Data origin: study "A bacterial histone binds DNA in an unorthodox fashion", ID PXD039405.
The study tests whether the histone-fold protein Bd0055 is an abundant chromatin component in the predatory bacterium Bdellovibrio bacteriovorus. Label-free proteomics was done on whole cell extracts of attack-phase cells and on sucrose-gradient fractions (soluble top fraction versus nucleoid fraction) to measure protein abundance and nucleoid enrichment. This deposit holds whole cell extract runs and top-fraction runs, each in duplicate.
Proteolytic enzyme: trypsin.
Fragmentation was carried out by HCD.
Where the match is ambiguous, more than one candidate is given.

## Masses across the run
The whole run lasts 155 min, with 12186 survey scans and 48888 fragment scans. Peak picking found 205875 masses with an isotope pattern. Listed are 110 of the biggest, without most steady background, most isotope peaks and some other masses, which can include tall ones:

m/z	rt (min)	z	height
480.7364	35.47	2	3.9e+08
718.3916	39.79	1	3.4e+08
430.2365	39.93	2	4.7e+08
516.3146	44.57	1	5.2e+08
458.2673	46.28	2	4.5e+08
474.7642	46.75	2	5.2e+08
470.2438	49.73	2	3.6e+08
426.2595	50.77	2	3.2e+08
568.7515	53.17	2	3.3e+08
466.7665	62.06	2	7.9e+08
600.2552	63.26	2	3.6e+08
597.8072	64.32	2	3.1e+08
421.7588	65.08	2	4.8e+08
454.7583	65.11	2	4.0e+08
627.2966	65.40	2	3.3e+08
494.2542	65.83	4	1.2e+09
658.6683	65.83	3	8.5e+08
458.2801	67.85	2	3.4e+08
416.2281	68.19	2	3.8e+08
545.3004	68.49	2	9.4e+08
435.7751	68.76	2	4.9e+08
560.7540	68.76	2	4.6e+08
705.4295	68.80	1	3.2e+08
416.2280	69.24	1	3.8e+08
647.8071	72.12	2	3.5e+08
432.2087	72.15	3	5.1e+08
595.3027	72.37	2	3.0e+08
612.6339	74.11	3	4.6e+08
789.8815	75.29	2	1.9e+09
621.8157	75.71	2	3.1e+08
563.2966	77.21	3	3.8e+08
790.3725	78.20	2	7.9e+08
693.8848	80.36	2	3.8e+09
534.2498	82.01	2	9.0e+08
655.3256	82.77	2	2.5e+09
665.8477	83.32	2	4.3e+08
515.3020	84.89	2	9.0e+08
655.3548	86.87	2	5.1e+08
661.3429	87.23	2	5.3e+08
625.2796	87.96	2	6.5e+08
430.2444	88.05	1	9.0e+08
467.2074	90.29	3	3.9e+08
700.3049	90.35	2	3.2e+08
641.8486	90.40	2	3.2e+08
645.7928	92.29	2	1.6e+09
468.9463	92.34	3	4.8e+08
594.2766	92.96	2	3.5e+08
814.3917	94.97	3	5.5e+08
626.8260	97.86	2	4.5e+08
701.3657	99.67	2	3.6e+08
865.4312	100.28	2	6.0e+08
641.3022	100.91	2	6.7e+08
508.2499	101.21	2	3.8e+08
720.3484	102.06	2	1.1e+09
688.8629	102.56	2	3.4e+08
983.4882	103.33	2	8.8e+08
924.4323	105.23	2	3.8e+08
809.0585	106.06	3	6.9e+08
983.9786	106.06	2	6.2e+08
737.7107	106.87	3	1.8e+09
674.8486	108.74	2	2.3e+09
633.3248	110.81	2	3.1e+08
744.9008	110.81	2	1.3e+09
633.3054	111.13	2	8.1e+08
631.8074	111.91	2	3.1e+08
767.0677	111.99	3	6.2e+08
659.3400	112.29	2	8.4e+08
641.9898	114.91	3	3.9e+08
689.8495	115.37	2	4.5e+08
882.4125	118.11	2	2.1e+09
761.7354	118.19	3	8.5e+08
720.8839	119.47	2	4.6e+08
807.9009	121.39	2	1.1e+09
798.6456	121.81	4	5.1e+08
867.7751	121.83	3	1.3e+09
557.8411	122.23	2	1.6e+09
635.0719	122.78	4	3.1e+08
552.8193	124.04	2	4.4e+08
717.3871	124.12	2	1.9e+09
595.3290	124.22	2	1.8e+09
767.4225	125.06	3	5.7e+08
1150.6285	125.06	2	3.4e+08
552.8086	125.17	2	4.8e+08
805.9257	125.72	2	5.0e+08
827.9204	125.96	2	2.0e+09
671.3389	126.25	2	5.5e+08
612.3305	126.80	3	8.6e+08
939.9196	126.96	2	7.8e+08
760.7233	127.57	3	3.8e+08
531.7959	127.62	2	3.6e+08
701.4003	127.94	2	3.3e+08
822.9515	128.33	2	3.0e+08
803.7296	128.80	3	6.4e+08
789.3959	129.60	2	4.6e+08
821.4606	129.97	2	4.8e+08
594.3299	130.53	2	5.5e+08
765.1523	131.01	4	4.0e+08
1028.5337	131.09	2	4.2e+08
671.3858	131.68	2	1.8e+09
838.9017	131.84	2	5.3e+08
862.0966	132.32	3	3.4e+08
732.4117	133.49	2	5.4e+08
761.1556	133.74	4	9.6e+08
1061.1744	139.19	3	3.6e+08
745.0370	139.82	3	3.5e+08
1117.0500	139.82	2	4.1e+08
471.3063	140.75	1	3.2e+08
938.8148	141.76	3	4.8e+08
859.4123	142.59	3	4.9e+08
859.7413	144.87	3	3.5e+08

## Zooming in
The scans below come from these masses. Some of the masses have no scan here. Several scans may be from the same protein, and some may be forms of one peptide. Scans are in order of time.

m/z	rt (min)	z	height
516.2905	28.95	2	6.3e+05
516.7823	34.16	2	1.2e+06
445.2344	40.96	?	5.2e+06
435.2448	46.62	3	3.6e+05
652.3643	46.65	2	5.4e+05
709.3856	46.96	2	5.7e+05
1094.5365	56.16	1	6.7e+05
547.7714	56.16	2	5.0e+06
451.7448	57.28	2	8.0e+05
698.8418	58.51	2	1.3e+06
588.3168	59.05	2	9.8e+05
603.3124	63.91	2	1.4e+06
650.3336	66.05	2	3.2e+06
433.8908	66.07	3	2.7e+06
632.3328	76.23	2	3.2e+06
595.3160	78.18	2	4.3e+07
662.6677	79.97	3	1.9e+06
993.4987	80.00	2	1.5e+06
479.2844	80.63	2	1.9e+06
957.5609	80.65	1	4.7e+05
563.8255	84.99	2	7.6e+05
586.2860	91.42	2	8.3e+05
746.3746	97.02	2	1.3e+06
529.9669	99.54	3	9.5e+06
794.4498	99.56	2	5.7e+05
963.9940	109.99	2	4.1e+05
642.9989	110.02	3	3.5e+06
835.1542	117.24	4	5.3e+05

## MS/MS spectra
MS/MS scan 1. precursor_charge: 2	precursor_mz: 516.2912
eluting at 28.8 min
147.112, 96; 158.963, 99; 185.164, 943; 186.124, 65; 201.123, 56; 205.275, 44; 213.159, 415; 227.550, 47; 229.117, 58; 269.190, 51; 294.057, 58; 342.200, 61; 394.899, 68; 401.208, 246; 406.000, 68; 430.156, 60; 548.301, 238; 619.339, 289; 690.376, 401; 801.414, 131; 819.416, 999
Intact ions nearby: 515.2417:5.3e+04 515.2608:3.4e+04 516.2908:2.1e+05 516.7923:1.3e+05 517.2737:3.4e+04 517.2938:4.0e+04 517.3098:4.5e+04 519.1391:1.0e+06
Explained peaks: y1+ +K (147.112), y4+ +SK(cam)E (548.301), y5+ +A (619.339), y6+ +A (690.376), y7+ +E (819.416), b2+ +LV (213.159), b3+ +E (342.200), y7-H2O++ (401.208), a2+ (185.164), internal VE-CO (201.123), internal VE (229.117)
Likeliest peptide: LVEAASK(cam)EK
Probability: 70%
Competing matches: none close
Protein: Large ribosomal subunit protein uL24 (rplX, Q6MPB7), if the peptide is right

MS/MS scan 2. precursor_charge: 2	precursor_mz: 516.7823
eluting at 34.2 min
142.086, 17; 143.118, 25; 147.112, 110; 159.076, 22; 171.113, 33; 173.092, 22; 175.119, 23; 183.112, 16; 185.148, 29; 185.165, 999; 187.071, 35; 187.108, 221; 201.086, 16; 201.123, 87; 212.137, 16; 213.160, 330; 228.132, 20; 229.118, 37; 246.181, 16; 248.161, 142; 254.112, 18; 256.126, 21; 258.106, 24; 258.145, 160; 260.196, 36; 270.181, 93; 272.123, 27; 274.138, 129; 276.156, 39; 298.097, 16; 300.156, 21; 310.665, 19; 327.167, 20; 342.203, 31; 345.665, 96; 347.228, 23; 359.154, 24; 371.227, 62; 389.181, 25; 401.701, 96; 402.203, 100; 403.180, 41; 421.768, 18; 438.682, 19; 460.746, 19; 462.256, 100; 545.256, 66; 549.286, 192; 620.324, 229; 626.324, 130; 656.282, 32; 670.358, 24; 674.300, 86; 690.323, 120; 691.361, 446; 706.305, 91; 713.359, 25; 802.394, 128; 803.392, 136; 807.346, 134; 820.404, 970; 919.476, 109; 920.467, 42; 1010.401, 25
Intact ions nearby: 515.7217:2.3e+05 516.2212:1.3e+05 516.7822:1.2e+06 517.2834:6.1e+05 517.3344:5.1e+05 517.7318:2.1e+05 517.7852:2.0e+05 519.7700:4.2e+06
Explained peaks: y1+ +K (147.112), y2+ +E (276.156), y3+ +K(cm) (462.256), y4+ +S (549.286), y5+ +A (620.324), y5++ (310.665), y6+ +A (691.361), y7+ +E (820.404), y8+ +V (919.476), b2+ +LV (213.160), b3+ +E (342.203), y2-H2O+ (258.145), y7-H2O+ (802.394), y7-H2O++ (401.701), a2+ (185.165), internal AS (159.076), internal EA-CO (173.092), internal EA (201.086), internal VE-CO (201.123), internal VE (229.118), internal EAA-H2O (254.112), internal EAA (272.123), internal SK(cm) (274.138), internal VEA (300.156), internal EAAS (359.154), internal SK(cm)E (403.180), y7-H2O++ isotope (402.203)
Likeliest peptide: LVEAASK(cm)EK
Probability: 75%
Competing matches: none close
Protein: Large ribosomal subunit protein uL24 (rplX, Q6MPB7), if the peptide is right

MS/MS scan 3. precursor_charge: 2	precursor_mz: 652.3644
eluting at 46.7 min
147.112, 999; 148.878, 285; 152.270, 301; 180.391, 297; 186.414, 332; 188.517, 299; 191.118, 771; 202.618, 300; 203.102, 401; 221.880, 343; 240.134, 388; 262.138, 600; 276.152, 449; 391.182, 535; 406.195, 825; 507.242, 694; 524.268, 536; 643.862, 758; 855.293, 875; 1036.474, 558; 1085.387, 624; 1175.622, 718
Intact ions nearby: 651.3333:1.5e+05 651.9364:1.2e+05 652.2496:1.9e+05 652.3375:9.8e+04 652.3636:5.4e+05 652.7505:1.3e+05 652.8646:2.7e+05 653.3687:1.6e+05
Explained peaks: y1+ +K (147.112), y2+ +D (262.138), y4+ +GS (406.195), y5+ +T (507.242), y12+ (1175.622), b3-NH3+ (240.134)
Likeliest peptide: KGATVQVITGSDK
Probability: 90%
Competing matches: none close
Protein: Large ribosomal subunit protein uL24 (rplX, Q6MPB7)

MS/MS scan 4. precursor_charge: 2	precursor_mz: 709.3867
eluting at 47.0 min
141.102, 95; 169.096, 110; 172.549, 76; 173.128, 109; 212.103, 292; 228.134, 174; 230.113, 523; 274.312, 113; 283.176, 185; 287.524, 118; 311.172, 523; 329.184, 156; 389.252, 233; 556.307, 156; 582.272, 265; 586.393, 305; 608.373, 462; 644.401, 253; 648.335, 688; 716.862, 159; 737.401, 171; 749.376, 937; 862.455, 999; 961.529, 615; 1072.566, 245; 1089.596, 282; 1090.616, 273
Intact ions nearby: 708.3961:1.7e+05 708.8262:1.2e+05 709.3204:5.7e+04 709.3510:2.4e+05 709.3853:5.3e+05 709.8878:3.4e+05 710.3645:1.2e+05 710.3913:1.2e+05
Explained peaks: y3+ +K(cam)GK (389.252), y6+ +GSD (648.335), y7+ +T (749.376), y8+ +I (862.455), y9+ +V (961.529), y10+ +Q (1089.596), b3+ +GAT (230.113), b4+ +V (329.184), b6+ +QV (556.307), y10-NH3+ (1072.566), b3-H2O+ (212.103), b4-H2O+ (311.172), internal VQ (228.134)
Likeliest peptide: GATVQVITGSDK(cam)GK
Probability: 70%
Competing matches: none close
Protein: Large ribosomal subunit protein uL24 (rplX, Q6MPB7), if the peptide is right

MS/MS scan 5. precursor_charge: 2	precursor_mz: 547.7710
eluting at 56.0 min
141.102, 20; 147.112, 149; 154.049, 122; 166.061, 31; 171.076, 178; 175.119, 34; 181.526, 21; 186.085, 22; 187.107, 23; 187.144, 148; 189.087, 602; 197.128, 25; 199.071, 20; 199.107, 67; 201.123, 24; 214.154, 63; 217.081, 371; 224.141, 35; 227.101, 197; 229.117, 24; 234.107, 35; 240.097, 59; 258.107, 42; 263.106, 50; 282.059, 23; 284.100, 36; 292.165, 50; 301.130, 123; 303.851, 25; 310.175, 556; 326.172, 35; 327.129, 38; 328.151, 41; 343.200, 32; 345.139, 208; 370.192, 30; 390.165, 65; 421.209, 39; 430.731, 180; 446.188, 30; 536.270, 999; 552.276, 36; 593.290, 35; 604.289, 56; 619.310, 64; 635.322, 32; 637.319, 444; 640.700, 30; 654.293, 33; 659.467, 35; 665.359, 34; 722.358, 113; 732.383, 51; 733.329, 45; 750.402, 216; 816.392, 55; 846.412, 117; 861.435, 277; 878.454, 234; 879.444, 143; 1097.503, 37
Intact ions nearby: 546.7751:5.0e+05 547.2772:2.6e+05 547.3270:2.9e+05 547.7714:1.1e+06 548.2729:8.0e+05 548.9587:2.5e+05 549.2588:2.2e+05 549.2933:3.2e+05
Explained peaks: y1+ +K (147.112), y2+ +Y (310.175), y4+ +PE (536.270), y5+ +T (637.319), y6+ +L (750.402), y7+ +Q (878.454), b2+ +SE (217.081), b3+ +Q (345.139), y2-H2O+ (292.165), y3-H2O+ (421.209), y5-H2O+ (619.310), y6-H2O+ (732.383), y7-NH3+ (861.435), y7-H2O++ (430.731), b2-H2O+ (199.071), b3-H2O+ (327.129), a2+ (189.087), internal TP (199.107), internal PE (227.101), internal EQ-H2O (240.097), internal EQ (258.107), internal TPE (328.151), internal PEY (390.165)
Likeliest peptide: SEQLTPEYK
Probability: 99%
Competing matches: none close
Protein: Maleylacetoacetate isomerase / glutathione S-transferase (maiA, Q6MR10)

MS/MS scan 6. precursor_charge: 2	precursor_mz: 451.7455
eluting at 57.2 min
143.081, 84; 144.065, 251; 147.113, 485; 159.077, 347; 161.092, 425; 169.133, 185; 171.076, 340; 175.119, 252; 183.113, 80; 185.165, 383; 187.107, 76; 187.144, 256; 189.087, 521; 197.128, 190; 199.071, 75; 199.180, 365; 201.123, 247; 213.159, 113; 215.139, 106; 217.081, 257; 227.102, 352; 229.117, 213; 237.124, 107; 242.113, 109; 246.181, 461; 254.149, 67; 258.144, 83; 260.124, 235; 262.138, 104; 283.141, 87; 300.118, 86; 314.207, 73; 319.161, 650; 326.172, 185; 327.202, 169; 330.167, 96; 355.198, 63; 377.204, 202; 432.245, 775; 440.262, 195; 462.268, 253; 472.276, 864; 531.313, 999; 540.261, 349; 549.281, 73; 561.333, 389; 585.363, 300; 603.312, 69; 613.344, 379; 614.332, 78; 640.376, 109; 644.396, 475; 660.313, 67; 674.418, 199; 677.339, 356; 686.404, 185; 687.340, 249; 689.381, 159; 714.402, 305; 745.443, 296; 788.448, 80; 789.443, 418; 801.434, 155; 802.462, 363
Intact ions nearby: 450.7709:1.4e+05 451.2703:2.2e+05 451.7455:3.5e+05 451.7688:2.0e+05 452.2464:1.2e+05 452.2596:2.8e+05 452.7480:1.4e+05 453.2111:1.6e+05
Explained peaks: y1+ +K (147.113), y2+ +V (246.181), y4+ +PE (472.276), y5+ +L (585.363), y6+ +E (714.402), y7+ +S (801.434), b2+ +TS (189.087), b2-H2O+ (171.076), b3-H2O+ (300.118), a2+ (161.092), internal PEV (326.172), internal SEL (330.167)
Likeliest peptide: TSELPEVK
Probability: 99%
Competing matches: none close
Protein: Peptidyl-prolyl cis-trans isomerase (B9G79_09580, A0A1Z3N8M7)

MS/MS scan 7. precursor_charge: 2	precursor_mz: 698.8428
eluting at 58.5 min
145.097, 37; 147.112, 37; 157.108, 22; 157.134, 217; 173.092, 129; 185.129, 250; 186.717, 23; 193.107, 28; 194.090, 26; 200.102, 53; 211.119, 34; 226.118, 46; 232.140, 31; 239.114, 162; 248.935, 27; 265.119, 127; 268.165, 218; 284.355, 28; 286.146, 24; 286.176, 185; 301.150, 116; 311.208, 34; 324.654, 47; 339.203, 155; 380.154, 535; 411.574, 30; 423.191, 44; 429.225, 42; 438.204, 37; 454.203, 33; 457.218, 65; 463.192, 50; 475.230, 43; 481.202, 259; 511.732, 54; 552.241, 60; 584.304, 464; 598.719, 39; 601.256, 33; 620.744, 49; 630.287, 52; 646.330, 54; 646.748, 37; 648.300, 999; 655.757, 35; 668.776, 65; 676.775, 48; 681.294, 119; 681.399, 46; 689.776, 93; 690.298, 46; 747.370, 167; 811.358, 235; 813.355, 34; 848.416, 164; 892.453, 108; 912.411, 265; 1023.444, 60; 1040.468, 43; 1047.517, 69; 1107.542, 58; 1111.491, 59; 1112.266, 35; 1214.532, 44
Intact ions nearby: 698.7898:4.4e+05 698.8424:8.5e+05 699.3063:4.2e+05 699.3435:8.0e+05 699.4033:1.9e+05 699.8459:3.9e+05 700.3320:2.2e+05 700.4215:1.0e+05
Explained peaks: y1+ +K (147.112), y3+ +M(ox)E (423.191), y6+ +PGA (648.300), y6++ (324.654), y7+ +Y (811.358), y8+ +T (912.411), y9+ +Q (1040.468), b2+ +AL (185.129), b3+ +T (286.176), y6-CH4SO+ (584.304), y6-H2O+ (630.287), y7-CH4SO+ (747.370), y8-CH4SO+ (848.416), y9-NH3+ (1023.444), y9-H2O++ (511.732), b3-H2O+ (268.165), b4-H2O+ (339.203), a2+ (157.134), internal TA-CO (145.097), internal TA (173.092), internal AQ (200.102), internal PGA (226.118), internal TY (265.119), internal TAQ (301.150)
Likeliest peptide: ALTAQTYPGAM(ox)EK
Probability: 99%
Competing matches: none close
Protein: Uncharacterized protein (Bd2792, Q6MJI5)

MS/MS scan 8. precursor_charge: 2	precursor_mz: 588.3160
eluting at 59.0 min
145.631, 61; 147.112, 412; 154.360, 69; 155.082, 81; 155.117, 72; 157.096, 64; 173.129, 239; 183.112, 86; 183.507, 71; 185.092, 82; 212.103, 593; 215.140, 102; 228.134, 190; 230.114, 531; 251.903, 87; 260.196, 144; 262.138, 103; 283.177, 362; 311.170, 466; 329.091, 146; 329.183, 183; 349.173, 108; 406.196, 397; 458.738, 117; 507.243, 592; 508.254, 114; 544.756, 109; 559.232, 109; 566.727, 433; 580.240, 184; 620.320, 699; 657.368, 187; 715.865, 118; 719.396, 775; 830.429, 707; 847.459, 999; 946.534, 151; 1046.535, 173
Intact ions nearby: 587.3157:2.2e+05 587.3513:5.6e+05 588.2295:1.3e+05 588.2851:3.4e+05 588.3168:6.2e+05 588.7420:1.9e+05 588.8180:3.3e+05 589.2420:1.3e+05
Relative to scan 3, the neutral mass is about 128.10 Da lighter. The peaks in common include scan 3's y1+, y2+, y4+ and y5+.
Explained peaks: y1+ +K (147.112), y2+ +D (262.138), y3+ +S (349.173), y4+ +G (406.196), y5+ +T (507.243), y6+ +I (620.320), y7+ +V (719.396), y8+ +Q (847.459), y9+ +V (946.534), b3+ +GAT (230.114), b4+ +V (329.183), y8-NH3+ (830.429), b3-H2O+ (212.103), b4-H2O+ (311.170), internal IT (215.140), internal VQ (228.134)
Likeliest peptide: GATVQVITGSDK
Probability: 99%
Competing matches: none close
Protein: Large ribosomal subunit protein uL24 (rplX, Q6MPB7)

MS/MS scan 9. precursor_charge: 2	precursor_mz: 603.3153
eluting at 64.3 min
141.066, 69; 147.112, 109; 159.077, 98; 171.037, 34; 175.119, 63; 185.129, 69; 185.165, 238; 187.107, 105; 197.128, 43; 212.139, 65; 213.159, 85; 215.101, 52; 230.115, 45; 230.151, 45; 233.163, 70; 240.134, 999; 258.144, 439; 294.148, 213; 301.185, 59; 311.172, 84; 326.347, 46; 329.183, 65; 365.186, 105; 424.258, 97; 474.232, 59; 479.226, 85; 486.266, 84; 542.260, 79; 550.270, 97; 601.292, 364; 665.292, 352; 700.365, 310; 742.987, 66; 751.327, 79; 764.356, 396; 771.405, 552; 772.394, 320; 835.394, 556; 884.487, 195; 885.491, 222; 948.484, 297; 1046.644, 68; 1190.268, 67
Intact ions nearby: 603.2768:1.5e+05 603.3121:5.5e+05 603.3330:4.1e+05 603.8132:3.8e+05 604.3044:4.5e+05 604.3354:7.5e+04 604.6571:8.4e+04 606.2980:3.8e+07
Explained peaks: y1+ +K (147.112), y2+ +M(ox) (294.148), y3+ +A (365.186), y4+ +N (479.226), y5+ +A (550.270), y6+ +D (665.292), y7+ +V (764.356), y8+ +A (835.394), y9+ +I (948.484), b2+ +GT (159.077), b3+ +V (258.144), y3-CH4SO+ (301.185), y5-CH4SO+ (486.266), y6-CH4SO+ (601.292), y7-CH4SO+ (700.365), y8-CH4SO+ (771.405), y9-CH4SO+ (884.487), b2-H2O+ (141.066), b3-H2O+ (240.134), b5-H2O+ (424.258), a3+ (230.151), internal IA (185.129), internal VI-CO (185.165), internal VD-CO (187.107), internal VI (213.159), internal VD (215.101)
Likeliest peptide: GTVIAVDANAM(ox)K
Probability: 99%
Competing matches: none close
Protein: Large ribosomal subunit protein uL24 (rplX, Q6MPB7)

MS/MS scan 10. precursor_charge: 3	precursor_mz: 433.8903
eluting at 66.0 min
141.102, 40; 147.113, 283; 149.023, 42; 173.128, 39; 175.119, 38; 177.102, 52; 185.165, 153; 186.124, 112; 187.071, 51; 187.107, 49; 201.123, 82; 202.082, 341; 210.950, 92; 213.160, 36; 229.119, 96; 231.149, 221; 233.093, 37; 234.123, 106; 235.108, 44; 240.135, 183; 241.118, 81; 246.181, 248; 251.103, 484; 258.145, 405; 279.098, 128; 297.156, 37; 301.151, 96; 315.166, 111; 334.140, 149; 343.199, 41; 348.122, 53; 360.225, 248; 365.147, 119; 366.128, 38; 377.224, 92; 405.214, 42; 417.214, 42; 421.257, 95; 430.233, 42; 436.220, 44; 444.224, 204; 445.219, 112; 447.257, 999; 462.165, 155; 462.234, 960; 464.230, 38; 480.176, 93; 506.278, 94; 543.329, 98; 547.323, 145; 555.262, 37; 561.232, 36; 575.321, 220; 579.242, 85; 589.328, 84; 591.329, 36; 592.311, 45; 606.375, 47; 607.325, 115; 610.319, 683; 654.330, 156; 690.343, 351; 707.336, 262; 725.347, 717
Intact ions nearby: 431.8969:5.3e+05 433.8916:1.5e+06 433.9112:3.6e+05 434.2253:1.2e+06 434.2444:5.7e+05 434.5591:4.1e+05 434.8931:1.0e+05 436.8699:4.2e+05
Explained peaks: y1+ +K (147.113), y2+ +V (246.181), y3+ +N (360.225), y4+ +S (447.257), y5+ +Y (610.319), y6+ +D (725.347), b2+ +KE (258.145), b3+ +G (315.166), b4+ +F (462.234), b5+ +I (575.321), b6+ +D (690.343), y3-NH3+ (343.199), y4-NH3+ (430.233), y5-H2O+ (592.311), y6-H2O+ (707.336), b2-H2O+ (240.135), b2-NH3+ (241.118), b3-H2O+ (297.156), b4-H2O+ (444.224), a5+ (547.323), internal EG (187.071), internal ID-CO (201.123), internal SN (202.082), internal ID (229.119), internal YS-H2O (233.093), internal YS (251.103), internal DY (279.098), internal SNV (301.151), internal EGF (334.140), internal DYS-H2O (348.122), internal YSN (365.147), internal DYS (366.128)
Likeliest peptide: KEGFIDYSNVK
Probability: 99%
Competing matches: none close
Protein: Large ribosomal subunit protein uL24 (rplX, Q6MPB7)

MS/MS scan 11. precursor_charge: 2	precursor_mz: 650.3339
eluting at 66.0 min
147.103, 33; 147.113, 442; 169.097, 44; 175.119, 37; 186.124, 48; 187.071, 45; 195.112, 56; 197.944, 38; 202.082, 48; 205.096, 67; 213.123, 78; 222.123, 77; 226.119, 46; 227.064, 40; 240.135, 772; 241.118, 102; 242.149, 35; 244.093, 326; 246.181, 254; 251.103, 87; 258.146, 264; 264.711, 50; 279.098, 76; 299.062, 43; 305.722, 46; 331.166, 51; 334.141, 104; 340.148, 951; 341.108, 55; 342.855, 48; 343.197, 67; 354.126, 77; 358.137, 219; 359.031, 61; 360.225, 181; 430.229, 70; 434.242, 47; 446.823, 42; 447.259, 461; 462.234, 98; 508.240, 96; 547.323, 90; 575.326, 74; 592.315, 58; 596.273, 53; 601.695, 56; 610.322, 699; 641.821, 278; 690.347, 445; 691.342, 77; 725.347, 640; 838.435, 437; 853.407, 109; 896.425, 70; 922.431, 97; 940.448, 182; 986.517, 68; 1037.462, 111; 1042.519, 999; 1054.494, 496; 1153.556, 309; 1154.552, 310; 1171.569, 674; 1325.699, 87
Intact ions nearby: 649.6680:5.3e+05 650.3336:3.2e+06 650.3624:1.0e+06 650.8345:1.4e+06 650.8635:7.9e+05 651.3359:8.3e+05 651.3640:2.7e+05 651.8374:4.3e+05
The same neutral mass as scan 10, at another charge and at about the same time. The peaks in common include scan 10's b5+, b6+, y1+, y2+, y3+, y4+, y5+ and y6+.
Explained peaks: y1+ +K (147.113), y2+ +V (246.181), y3+ +N (360.225), y4+ +S (447.259), y5+ +Y (610.322), y6+ +D (725.347), y7+ +I (838.435), y9+ +GF (1042.519), y10+ +E (1171.569), b2+ +KE (258.146), b4+ +GF (462.234), b5+ +I (575.326), b6+ +D (690.347), b7+ +Y (853.407), b8+ +S (940.448), b9+ +N (1054.494), b10+ +V (1153.556), y3-NH3+ (343.197), y4-NH3+ (430.229), y5-H2O+ (592.315), y10-NH3+ (1154.552), b2-H2O+ (240.135), b2-NH3+ (241.118), b8-H2O+ (922.431), b9-NH3+ (1037.462), a4+ (434.242), a5+ (547.323), parent-NH3++ (641.821), internal EG (187.071), internal SN (202.082), internal GF (205.096), internal YS (251.103), internal DY (279.098), internal EGF (334.141)
Likeliest peptide: KEGFIDYSNVK
Probability: 99%
Competing matches: none close
Protein: Large ribosomal subunit protein uL24 (rplX, Q6MPB7)

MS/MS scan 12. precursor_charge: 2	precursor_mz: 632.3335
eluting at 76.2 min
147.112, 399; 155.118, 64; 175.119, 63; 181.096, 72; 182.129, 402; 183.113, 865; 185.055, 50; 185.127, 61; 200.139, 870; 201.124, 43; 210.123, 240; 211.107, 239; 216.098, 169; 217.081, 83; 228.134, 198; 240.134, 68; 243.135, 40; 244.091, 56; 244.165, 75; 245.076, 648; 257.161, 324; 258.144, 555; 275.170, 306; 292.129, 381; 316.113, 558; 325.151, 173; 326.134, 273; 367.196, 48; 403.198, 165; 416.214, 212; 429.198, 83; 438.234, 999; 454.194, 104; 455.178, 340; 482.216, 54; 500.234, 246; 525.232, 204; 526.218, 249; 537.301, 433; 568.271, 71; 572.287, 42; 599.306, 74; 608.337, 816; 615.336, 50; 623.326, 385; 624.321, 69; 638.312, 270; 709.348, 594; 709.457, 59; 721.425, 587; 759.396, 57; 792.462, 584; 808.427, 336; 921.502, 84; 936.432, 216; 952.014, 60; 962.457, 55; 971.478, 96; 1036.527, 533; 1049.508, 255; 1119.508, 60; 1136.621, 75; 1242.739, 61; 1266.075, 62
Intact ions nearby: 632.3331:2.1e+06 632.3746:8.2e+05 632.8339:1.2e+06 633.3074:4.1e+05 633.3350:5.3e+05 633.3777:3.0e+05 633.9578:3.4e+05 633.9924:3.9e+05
Explained peaks: y1+ +K (147.112), y2+ +Q (275.170), y3+ +Y (438.234), y4+ +V (537.301), y5+ +A (608.337), y6+ +L (721.425), y7+ +A (792.462), y8+ +E (921.502), y9+ +D (1036.527), b2+ +QV (228.134), y2-H2O+ (257.161), y2-NH3+ (258.144), b2-H2O+ (210.123), b2-NH3+ (211.107), b3-H2O+ (325.151), b3-NH3+ (326.134), b4-H2O+ (454.194), b4-NH3+ (455.178), b5-H2O+ (525.232), b5-NH3+ (526.218), b6-H2O+ (638.312), b7-H2O+ (709.348), b9-H2O+ (971.478), a2+ (200.139), parent-H2O++ (623.326), internal AL (185.127), internal DE-CO (217.081), internal DE (245.076), internal YQ (292.129), internal DEA (316.113), internal DEAL (429.198)
Likeliest peptide: QVDEALAVYQK
Probability: 99%
Competing matches: none close
Protein: Uncharacterized protein (Bd2792, Q6MJI5)

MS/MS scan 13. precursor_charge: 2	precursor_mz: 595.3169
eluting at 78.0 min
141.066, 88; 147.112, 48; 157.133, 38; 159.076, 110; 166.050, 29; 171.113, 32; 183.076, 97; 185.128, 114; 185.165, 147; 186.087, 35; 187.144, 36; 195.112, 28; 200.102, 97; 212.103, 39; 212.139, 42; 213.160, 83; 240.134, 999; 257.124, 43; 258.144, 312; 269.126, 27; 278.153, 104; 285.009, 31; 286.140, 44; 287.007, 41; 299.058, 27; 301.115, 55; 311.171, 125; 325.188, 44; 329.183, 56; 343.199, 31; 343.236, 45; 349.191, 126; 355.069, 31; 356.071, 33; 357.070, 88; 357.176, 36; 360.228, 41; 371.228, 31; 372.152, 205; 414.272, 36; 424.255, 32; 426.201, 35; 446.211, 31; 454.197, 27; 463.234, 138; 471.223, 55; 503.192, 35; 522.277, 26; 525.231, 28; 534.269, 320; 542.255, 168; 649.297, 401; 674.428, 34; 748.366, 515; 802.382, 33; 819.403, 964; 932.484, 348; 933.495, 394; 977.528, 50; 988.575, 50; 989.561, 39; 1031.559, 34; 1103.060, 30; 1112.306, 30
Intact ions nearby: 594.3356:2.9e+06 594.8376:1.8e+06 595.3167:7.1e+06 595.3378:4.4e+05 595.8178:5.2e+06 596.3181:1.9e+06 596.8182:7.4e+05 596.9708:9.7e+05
Relative to scan 9, this peptide measures about 16.00 Da lighter. Recurring here: that scan's b2+, b3+ and y1+. Shifted by that mass: that scan's y2+ to 278.153, y3+ to 349.191, y4+ to 463.234, y5+ to 534.269, y6+ to 649.297.
Explained peaks: y1+ +K (147.112), y2+ +M (278.153), y3+ +A (349.191), y4+ +N (463.234), y5+ +A (534.269), y6+ +D (649.297), y7+ +V (748.366), y8+ +A (819.403), y9+ +I (932.484), y10+ +V (1031.559), b2+ +GT (159.076), b3+ +V (258.144), b4+ +I (371.228), y4-NH3+ (446.211), y8-NH3+ (802.382), b2-H2O+ (141.066), b3-H2O+ (240.134), b5-H2O+ (424.255), a4+ (343.236), internal IA-CO (157.133), internal AV (171.113), internal IA (185.128), internal VI-CO (185.165), internal AN (186.087), internal VI (213.160), internal ANA (257.124), internal AVD (286.140), internal DAN (301.115), internal AVDA (357.176), internal DANA (372.152), y9+ isotope (933.495)
Likeliest peptide: GTVIAVDANAMK
Probability: 99%
Competing matches: none close
Protein: Large ribosomal subunit protein uL24 (rplX, Q6MPB7)

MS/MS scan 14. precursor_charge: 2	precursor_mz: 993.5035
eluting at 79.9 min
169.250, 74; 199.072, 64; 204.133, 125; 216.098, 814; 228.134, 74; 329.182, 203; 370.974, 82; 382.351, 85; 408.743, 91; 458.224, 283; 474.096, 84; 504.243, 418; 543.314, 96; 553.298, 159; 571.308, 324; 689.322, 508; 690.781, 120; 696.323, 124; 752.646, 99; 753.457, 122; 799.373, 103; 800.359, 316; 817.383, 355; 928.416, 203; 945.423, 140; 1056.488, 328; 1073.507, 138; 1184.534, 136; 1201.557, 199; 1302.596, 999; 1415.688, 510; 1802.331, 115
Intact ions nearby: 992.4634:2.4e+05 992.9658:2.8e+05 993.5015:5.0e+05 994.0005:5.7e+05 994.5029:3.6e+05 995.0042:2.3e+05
Explained peaks: y2+ +GK (204.133), y6+ (504.243), y8+ +GQ (689.322), y9+ +Q (817.383), y11+ +QQ (1073.507), y12+ +Q (1201.557), y13+ +T (1302.596), y14+ +L (1415.688), b2+ +TN (216.098), b3+ +I (329.182), b4+ +E (458.224), b5+ +L (571.308), y9-H2O+ (799.373), y9-NH3+ (800.359), y10-NH3+ (928.416), y12-NH3+ (1184.534), b2-NH3+ (199.072), b5-H2O+ (553.298), a5+ (543.314), internal NI (228.134)
Likeliest peptide: TNIELLTQQQQGQGGGEGK
Probability: 90%
Competing matches: none close
Protein: Uncharacterized protein (Bd2792, Q6MJI5)

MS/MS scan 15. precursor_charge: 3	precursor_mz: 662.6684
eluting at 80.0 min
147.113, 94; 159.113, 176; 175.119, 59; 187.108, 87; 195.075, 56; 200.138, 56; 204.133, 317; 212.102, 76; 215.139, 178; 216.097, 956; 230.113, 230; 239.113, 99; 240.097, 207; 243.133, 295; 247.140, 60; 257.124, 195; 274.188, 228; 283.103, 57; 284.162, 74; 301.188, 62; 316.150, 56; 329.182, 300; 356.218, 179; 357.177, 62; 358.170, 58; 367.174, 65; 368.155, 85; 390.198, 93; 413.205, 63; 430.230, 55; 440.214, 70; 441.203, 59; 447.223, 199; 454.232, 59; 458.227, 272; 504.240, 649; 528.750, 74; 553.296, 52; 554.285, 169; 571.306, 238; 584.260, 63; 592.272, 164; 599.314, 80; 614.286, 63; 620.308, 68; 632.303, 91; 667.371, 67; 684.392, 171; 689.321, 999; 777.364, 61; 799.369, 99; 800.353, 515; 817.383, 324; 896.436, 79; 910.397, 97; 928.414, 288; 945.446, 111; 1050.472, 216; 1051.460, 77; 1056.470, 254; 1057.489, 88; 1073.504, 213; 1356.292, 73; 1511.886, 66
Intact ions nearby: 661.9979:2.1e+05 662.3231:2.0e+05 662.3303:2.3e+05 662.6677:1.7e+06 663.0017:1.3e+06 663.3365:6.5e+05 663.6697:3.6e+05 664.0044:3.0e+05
Same neutral mass as scan 14, at another charge and at about the same time. Shared peaks include scan 14's b3+, b4+, b5+, y2+, y6+, y8+, y9+ and y11+.
Explained peaks: y1+ +K (147.113), y2+ +G (204.133), y4+ +GE (390.198), y5+ +G (447.223), y6+ +G (504.240), y7+ +Q (632.303), y8+ +G (689.321), y9+ +Q (817.383), y10+ +Q (945.446), y11+ +Q (1073.504), b2+ +TN (216.097), b3+ +I (329.182), b4+ +E (458.227), b5+ +L (571.306), b6+ +L (684.392), y2-NH3+ (187.108), y3-NH3+ (316.150), y7-H2O+ (614.286), y9-H2O+ (799.369), y9-NH3+ (800.353), y10-NH3+ (928.414), y11-NH3+ (1056.470), y12-H2O++ (592.272), b4-H2O+ (440.214), b4-NH3+ (441.203), b5-H2O+ (553.296), b5-NH3+ (554.285), b6-NH3+ (667.371), a3+ (301.188), a4+ (430.230), internal TQ-H2O (212.102), internal LT (215.139), internal TQ (230.113), internal IE (243.133), internal QQ (257.124), internal IEL (356.218), internal NIE (357.177), internal TQQ (358.170)
Likeliest peptide: TNIELLTQQQQGQGGGEGK
Probability: 99%
Competing matches: none close
Protein: Uncharacterized protein (Bd2792, Q6MJI5)

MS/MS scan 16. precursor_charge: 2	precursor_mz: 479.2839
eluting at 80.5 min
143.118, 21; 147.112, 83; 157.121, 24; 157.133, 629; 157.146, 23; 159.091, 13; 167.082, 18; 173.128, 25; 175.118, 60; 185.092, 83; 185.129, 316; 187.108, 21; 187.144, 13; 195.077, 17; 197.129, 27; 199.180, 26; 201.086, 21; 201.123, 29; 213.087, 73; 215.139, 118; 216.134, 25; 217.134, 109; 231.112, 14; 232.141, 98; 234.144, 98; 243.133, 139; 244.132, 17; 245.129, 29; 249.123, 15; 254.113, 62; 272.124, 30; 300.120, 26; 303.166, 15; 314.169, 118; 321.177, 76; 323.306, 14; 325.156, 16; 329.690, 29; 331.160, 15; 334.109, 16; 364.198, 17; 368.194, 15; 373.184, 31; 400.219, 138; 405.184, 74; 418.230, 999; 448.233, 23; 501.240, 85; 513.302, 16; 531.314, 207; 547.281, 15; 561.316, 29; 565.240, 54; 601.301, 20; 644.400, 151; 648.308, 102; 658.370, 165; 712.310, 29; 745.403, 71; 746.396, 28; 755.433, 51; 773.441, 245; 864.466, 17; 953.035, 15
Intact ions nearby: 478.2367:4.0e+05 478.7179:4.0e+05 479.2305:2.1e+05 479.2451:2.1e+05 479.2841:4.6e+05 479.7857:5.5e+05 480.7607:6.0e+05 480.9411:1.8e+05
Explained peaks: y1+ +K (147.112), y2+ +S (234.144), y3+ +S (321.177), y4+ +P (418.230), y5+ +I (531.314), y6+ +I (644.400), y7+ +E (773.441), b2+ +AL (185.129), b3+ +E (314.169), y2-H2O+ (216.134), y3-H2O+ (303.166), y4-H2O+ (400.219), y5-H2O+ (513.302), y7-H2O+ (755.433), a2+ (157.133), internal PS-H2O (167.082), internal PS (185.092), internal LE-CO (215.139), internal LE (243.133), internal PSS-H2O (254.113), internal PSS (272.124)
Likeliest peptide: ALEIIPSSK
Probability: 99%
Competing matches: none close
Protein: Uncharacterized protein (Bd2792, Q6MJI5)

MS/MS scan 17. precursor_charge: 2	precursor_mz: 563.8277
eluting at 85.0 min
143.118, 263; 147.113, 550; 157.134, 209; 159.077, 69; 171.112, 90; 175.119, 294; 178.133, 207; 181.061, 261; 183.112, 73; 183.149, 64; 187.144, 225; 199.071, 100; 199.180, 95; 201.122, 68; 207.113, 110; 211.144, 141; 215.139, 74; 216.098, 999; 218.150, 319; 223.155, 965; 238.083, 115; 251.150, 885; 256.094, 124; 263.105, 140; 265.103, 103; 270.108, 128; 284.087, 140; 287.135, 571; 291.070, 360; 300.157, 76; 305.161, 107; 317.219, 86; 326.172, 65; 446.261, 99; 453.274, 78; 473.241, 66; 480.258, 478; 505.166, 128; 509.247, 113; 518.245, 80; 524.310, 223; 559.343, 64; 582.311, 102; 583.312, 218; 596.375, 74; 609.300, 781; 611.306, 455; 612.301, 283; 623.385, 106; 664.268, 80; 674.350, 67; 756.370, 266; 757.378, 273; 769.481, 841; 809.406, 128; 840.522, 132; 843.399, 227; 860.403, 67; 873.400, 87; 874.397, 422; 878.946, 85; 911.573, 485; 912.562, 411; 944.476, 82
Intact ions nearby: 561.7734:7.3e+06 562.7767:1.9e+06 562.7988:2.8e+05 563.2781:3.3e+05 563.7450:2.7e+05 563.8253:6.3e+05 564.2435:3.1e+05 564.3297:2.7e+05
Explained peaks: y1+ +K (147.113), y3+ +AV (317.219), y4+ +E (446.261), y5+ +L (559.343), y7+ +PL (769.481), y8+ +A (840.522), b2+ +SQ (216.098), b3+ +A (287.135), b2-NH3+ (199.071), b3-NH3+ (270.108), internal EAV (300.157), internal PLLEA (524.310)
Likeliest peptide: SQAAPLLEAVK
Probability: 98%
Competing matches: none close
Protein: Protease (Bd2692, Q6MJS6)

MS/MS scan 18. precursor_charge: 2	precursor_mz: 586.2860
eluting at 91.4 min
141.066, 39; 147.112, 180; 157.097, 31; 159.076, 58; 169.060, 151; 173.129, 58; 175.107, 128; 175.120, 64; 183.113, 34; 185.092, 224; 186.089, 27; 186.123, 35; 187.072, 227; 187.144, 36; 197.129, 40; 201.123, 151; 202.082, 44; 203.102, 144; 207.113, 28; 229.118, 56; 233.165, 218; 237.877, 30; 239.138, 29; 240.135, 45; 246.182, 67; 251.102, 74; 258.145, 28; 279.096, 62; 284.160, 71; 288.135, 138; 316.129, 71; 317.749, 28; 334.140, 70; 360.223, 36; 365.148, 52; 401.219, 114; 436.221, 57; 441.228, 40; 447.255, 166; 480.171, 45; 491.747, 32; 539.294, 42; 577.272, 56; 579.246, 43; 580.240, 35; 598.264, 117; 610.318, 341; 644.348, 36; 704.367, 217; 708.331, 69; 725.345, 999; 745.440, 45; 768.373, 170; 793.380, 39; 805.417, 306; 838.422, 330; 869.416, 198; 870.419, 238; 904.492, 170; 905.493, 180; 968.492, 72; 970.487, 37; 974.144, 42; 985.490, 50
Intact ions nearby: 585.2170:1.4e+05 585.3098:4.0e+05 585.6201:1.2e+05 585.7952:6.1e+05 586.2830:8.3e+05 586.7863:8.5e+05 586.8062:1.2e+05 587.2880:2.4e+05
Relative to scan 10, the neutral mass is about 128.09 Da lighter. Shared peaks include that scan's y1+, y2+, y3+, y4+, y5+ and y6+. Moved by the same mass: scan 10's b3+ to 187.072 (b2+ here), b4+ to 334.140 (b3+ here).
Explained peaks: y1+ +K (147.112), y2+ +V (246.182), y3+ +N (360.223), y4+ +S (447.255), y5+ +Y (610.318), y6+ +D (725.345), y7+ +I (838.422), y8+ +F (985.490), b2+ +EG (187.072), b3+ +F (334.140), b2-H2O+ (169.060), b3-H2O+ (316.129), a2+ (159.076), parent-H2O++ (577.272), internal ID-CO (201.123), internal SN (202.082), internal ID (229.118), internal YS (251.102), internal DY (279.096), internal DYSN (480.171)
Likeliest peptide: EGFIDYSNVK
Probability: 99%
Competing matches: none close
Protein: Large ribosomal subunit protein uL24 (rplX, Q6MPB7)

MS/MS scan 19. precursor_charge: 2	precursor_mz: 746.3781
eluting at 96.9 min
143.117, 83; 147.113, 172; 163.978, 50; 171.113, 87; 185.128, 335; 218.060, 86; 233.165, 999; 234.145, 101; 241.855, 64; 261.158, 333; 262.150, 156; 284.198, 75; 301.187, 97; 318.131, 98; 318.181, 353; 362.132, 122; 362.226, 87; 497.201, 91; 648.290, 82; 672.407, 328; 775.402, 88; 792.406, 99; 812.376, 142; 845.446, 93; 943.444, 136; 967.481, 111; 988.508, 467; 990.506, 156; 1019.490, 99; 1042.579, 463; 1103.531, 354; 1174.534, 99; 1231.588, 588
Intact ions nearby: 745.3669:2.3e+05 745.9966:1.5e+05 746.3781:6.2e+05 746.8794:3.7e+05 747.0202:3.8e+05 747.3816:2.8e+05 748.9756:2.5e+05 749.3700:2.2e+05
Explained peaks: y1+ +K (147.113), y6+ (672.407), y10+ (988.508), y11+ +D (1103.531), y13+ +GA (1231.588), b2+ +FL (261.158), b3+ +G (318.181), b7+ (648.290), a2+ (233.165), internal LG-CO (143.117), internal LG (171.113), internal AI (185.128)
Likeliest peptide: FLGADGSGDLNNAIK
Probability: 99%
Competing matches: none close
Protein: Protease (Bd2692, Q6MJS6)

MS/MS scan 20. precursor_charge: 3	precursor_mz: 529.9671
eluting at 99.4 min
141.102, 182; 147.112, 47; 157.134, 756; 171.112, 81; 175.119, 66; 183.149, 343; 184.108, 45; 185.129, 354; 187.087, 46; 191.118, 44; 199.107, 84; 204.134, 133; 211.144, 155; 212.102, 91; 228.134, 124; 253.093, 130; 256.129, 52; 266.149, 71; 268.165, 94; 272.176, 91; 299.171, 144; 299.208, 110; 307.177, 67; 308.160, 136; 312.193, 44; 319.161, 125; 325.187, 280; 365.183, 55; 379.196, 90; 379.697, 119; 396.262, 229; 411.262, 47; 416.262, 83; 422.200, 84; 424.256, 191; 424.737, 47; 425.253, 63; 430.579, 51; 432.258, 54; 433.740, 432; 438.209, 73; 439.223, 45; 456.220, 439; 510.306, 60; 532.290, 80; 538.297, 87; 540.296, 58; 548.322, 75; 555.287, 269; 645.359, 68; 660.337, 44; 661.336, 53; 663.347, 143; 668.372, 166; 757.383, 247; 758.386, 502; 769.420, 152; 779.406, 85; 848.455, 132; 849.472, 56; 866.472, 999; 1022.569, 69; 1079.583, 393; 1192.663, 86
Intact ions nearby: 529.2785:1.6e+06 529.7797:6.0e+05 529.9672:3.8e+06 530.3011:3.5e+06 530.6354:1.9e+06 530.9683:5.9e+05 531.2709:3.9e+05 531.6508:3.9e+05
Explained peaks: y1+ +K (147.112), y2+ +G (204.134), y3+ +D (319.161), y4+ +H (456.220), y5+ +V (555.287), y6+ +L (668.372), y7+ +T (769.420), y8+ +P (866.472), y8++ (433.740), y10+ +GV (1022.569), y11+ +G (1079.583), y11++ (540.296), y12+ +L (1192.663), y13++ +P (645.359), y13+++ (430.579), b2+ +AI (185.129), b3+ +N (299.171), y4-H2O+ (438.209), y8-H2O+ (848.455), y8-H2O++ (424.737), b4-NH3+ (379.196), b6-H2O+ (548.322), a2+ (157.134), internal LG (171.112), internal PL-CO (183.149), internal NP-CO (184.108), internal PT (199.107), internal PL (211.144), internal NP (212.102), internal IN (228.134), internal HD (253.093), internal PLG (268.165), internal PTL (312.193), internal INP (325.187), internal VPTL (411.262), internal PLGGV (424.256), internal PTLVHD (663.347)
Likeliest peptide: AINPLGGVPTLVHDGK
Probability: 99%
Competing matches: none close
Protein: Maleylacetoacetate isomerase / glutathione S-transferase (maiA, Q6MR10)

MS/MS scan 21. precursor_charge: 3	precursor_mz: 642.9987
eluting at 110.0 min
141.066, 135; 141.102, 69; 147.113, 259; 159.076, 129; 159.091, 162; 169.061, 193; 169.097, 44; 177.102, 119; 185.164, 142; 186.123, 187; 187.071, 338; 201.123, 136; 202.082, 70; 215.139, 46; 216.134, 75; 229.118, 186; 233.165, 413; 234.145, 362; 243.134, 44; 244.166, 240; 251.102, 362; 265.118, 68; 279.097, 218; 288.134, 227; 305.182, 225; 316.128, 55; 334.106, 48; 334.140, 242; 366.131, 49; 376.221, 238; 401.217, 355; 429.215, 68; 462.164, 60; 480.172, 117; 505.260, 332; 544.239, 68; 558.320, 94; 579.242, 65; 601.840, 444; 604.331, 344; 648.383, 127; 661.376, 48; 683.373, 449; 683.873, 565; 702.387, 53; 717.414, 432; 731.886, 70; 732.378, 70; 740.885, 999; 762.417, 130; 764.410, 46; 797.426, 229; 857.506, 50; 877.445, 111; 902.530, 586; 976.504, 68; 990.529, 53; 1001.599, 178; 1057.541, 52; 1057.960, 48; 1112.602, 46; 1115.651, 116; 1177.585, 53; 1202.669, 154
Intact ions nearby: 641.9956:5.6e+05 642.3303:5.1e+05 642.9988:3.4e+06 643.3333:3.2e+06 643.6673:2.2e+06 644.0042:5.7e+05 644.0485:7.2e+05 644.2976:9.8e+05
Against scan 18, this peptide measures about 755.42 Da heavier. The peaks in common include that scan's b2+, b3+ and y1+. Moved by the same mass: that scan's y2+ to 1001.599 (y9+ here), y3+ to 1115.651 (y10+ here), y4+ to 1202.669 (y11+ here).
Explained peaks: y1+ +K (147.113), y2+ +S (234.145), y3+ +A (305.182), y4+ +A (376.221), y5+ +E (505.260), y6+ +V (604.331), y7+ +L (717.414), y8+ +K(cam) (902.530), y9+ +V (1001.599), y10+ +N (1115.651), y10++ (558.320), y11+ +S (1202.669), y11++ (601.840), y12++ +Y (683.373), y13++ +D (740.885), y14++ +I (797.426), b2+ +EG (187.071), b3+ +F (334.140), y2-H2O+ (216.134), y13-H2O++ (731.886), y13-NH3++ (732.378), b2-H2O+ (169.061), b3-H2O+ (316.128), b4-H2O+ (429.215), b5-H2O+ (544.239), a2+ (159.076), internal ID-CO (201.123), internal SN (202.082), internal ID (229.118), internal YS (251.102), internal DY (279.097), internal DYS (366.131), internal DYSN (480.172), y12++ isotope (683.873)
Likeliest peptide: EGFIDYSNVK(cam)LVEAASK
Probability: 90%
Competing matches: none close
Protein: Large ribosomal subunit protein uL24 (rplX, Q6MPB7)

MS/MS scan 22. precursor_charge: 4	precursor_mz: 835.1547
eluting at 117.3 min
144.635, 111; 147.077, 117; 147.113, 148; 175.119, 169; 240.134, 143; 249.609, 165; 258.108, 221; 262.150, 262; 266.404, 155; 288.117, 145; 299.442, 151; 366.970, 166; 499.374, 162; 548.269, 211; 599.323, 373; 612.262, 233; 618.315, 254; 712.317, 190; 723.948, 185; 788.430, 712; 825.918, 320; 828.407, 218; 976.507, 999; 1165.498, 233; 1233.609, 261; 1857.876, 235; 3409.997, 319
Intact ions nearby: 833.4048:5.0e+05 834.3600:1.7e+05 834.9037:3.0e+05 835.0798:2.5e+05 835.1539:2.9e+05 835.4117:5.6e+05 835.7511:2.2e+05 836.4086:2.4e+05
Explained peaks: no assignments
Likeliest peptide: no reliable match

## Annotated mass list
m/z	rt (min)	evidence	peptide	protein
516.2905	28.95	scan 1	LVEAASK(cam)EK (uncertain)	rplX, if the peptide is right
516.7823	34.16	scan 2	LVEAASK(cm)EK (uncertain)	rplX, if the peptide is right
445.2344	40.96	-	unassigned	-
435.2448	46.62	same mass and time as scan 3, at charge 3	KGATVQVITGSDK	rplX
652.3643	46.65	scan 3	KGATVQVITGSDK	rplX
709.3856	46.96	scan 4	GATVQVITGSDK(cam)GK (uncertain)	rplX, if the peptide is right
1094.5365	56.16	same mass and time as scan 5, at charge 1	SEQLTPEYK	maiA
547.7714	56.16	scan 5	SEQLTPEYK	maiA
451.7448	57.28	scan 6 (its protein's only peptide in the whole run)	TSELPEVK	Peptidyl-prolyl cis-trans isomerase (A0A1Z3N8M7) (rests on one peptide)
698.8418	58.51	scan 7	ALTAQTYPGAM(ox)EK	Uncharacterized protein (Q6MJI5)
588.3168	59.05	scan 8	GATVQVITGSDK	rplX
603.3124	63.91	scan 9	GTVIAVDANAM(ox)K	rplX
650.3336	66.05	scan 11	KEGFIDYSNVK	rplX
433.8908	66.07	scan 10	KEGFIDYSNVK	rplX
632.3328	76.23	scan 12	QVDEALAVYQK	Uncharacterized protein (Q6MJI5)
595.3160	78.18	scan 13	GTVIAVDANAMK	rplX
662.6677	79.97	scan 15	TNIELLTQQQQGQGGGEGK	Uncharacterized protein (Q6MJI5)
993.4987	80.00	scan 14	TNIELLTQQQQGQGGGEGK	Uncharacterized protein (Q6MJI5)
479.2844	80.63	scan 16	ALEIIPSSK	Uncharacterized protein (Q6MJI5)
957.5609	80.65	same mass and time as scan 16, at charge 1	ALEIIPSSK	Uncharacterized protein (Q6MJI5)
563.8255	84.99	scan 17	SQAAPLLEAVK	Protease (Q6MJS6)
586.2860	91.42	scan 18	EGFIDYSNVK	rplX
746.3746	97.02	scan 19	FLGADGSGDLNNAIK	Protease (Q6MJS6)
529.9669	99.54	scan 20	AINPLGGVPTLVHDGK	maiA
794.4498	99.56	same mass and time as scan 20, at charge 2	AINPLGGVPTLVHDGK	maiA
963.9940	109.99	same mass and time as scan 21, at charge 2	EGFIDYSNVK(cam)LVEAASK	rplX
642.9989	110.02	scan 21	EGFIDYSNVK(cam)LVEAASK	rplX
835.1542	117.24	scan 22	unassigned	-

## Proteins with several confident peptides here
- Scans 3, 8, 9, 10, 11, 13, 18 and 21: 6 peptides of Large ribosomal subunit protein uL24 (rplX, Q6MPB7). These scans cover residues 7-19, 23-34 and 55-72 of its 86 residues. Scans 1, 2 and 4 may belong here too.
- Scans 5 and 20: 2 peptides of Maleylacetoacetate isomerase / glutathione S-transferase (maiA, Q6MR10). These scans cover residues 47-71 of its 226 residues.
- Scans 7, 12, 14, 15 and 16: 4 peptides of Uncharacterized protein (Bd2792, Q6MJI5). These scans cover residues 36-48, 115-134 and 138-156 of its 245 residues.
- Scans 17 and 19: 2 peptides of Protease (Bd2692, Q6MJS6). These scans cover residues 202-216 and 240-250 of its 513 residues.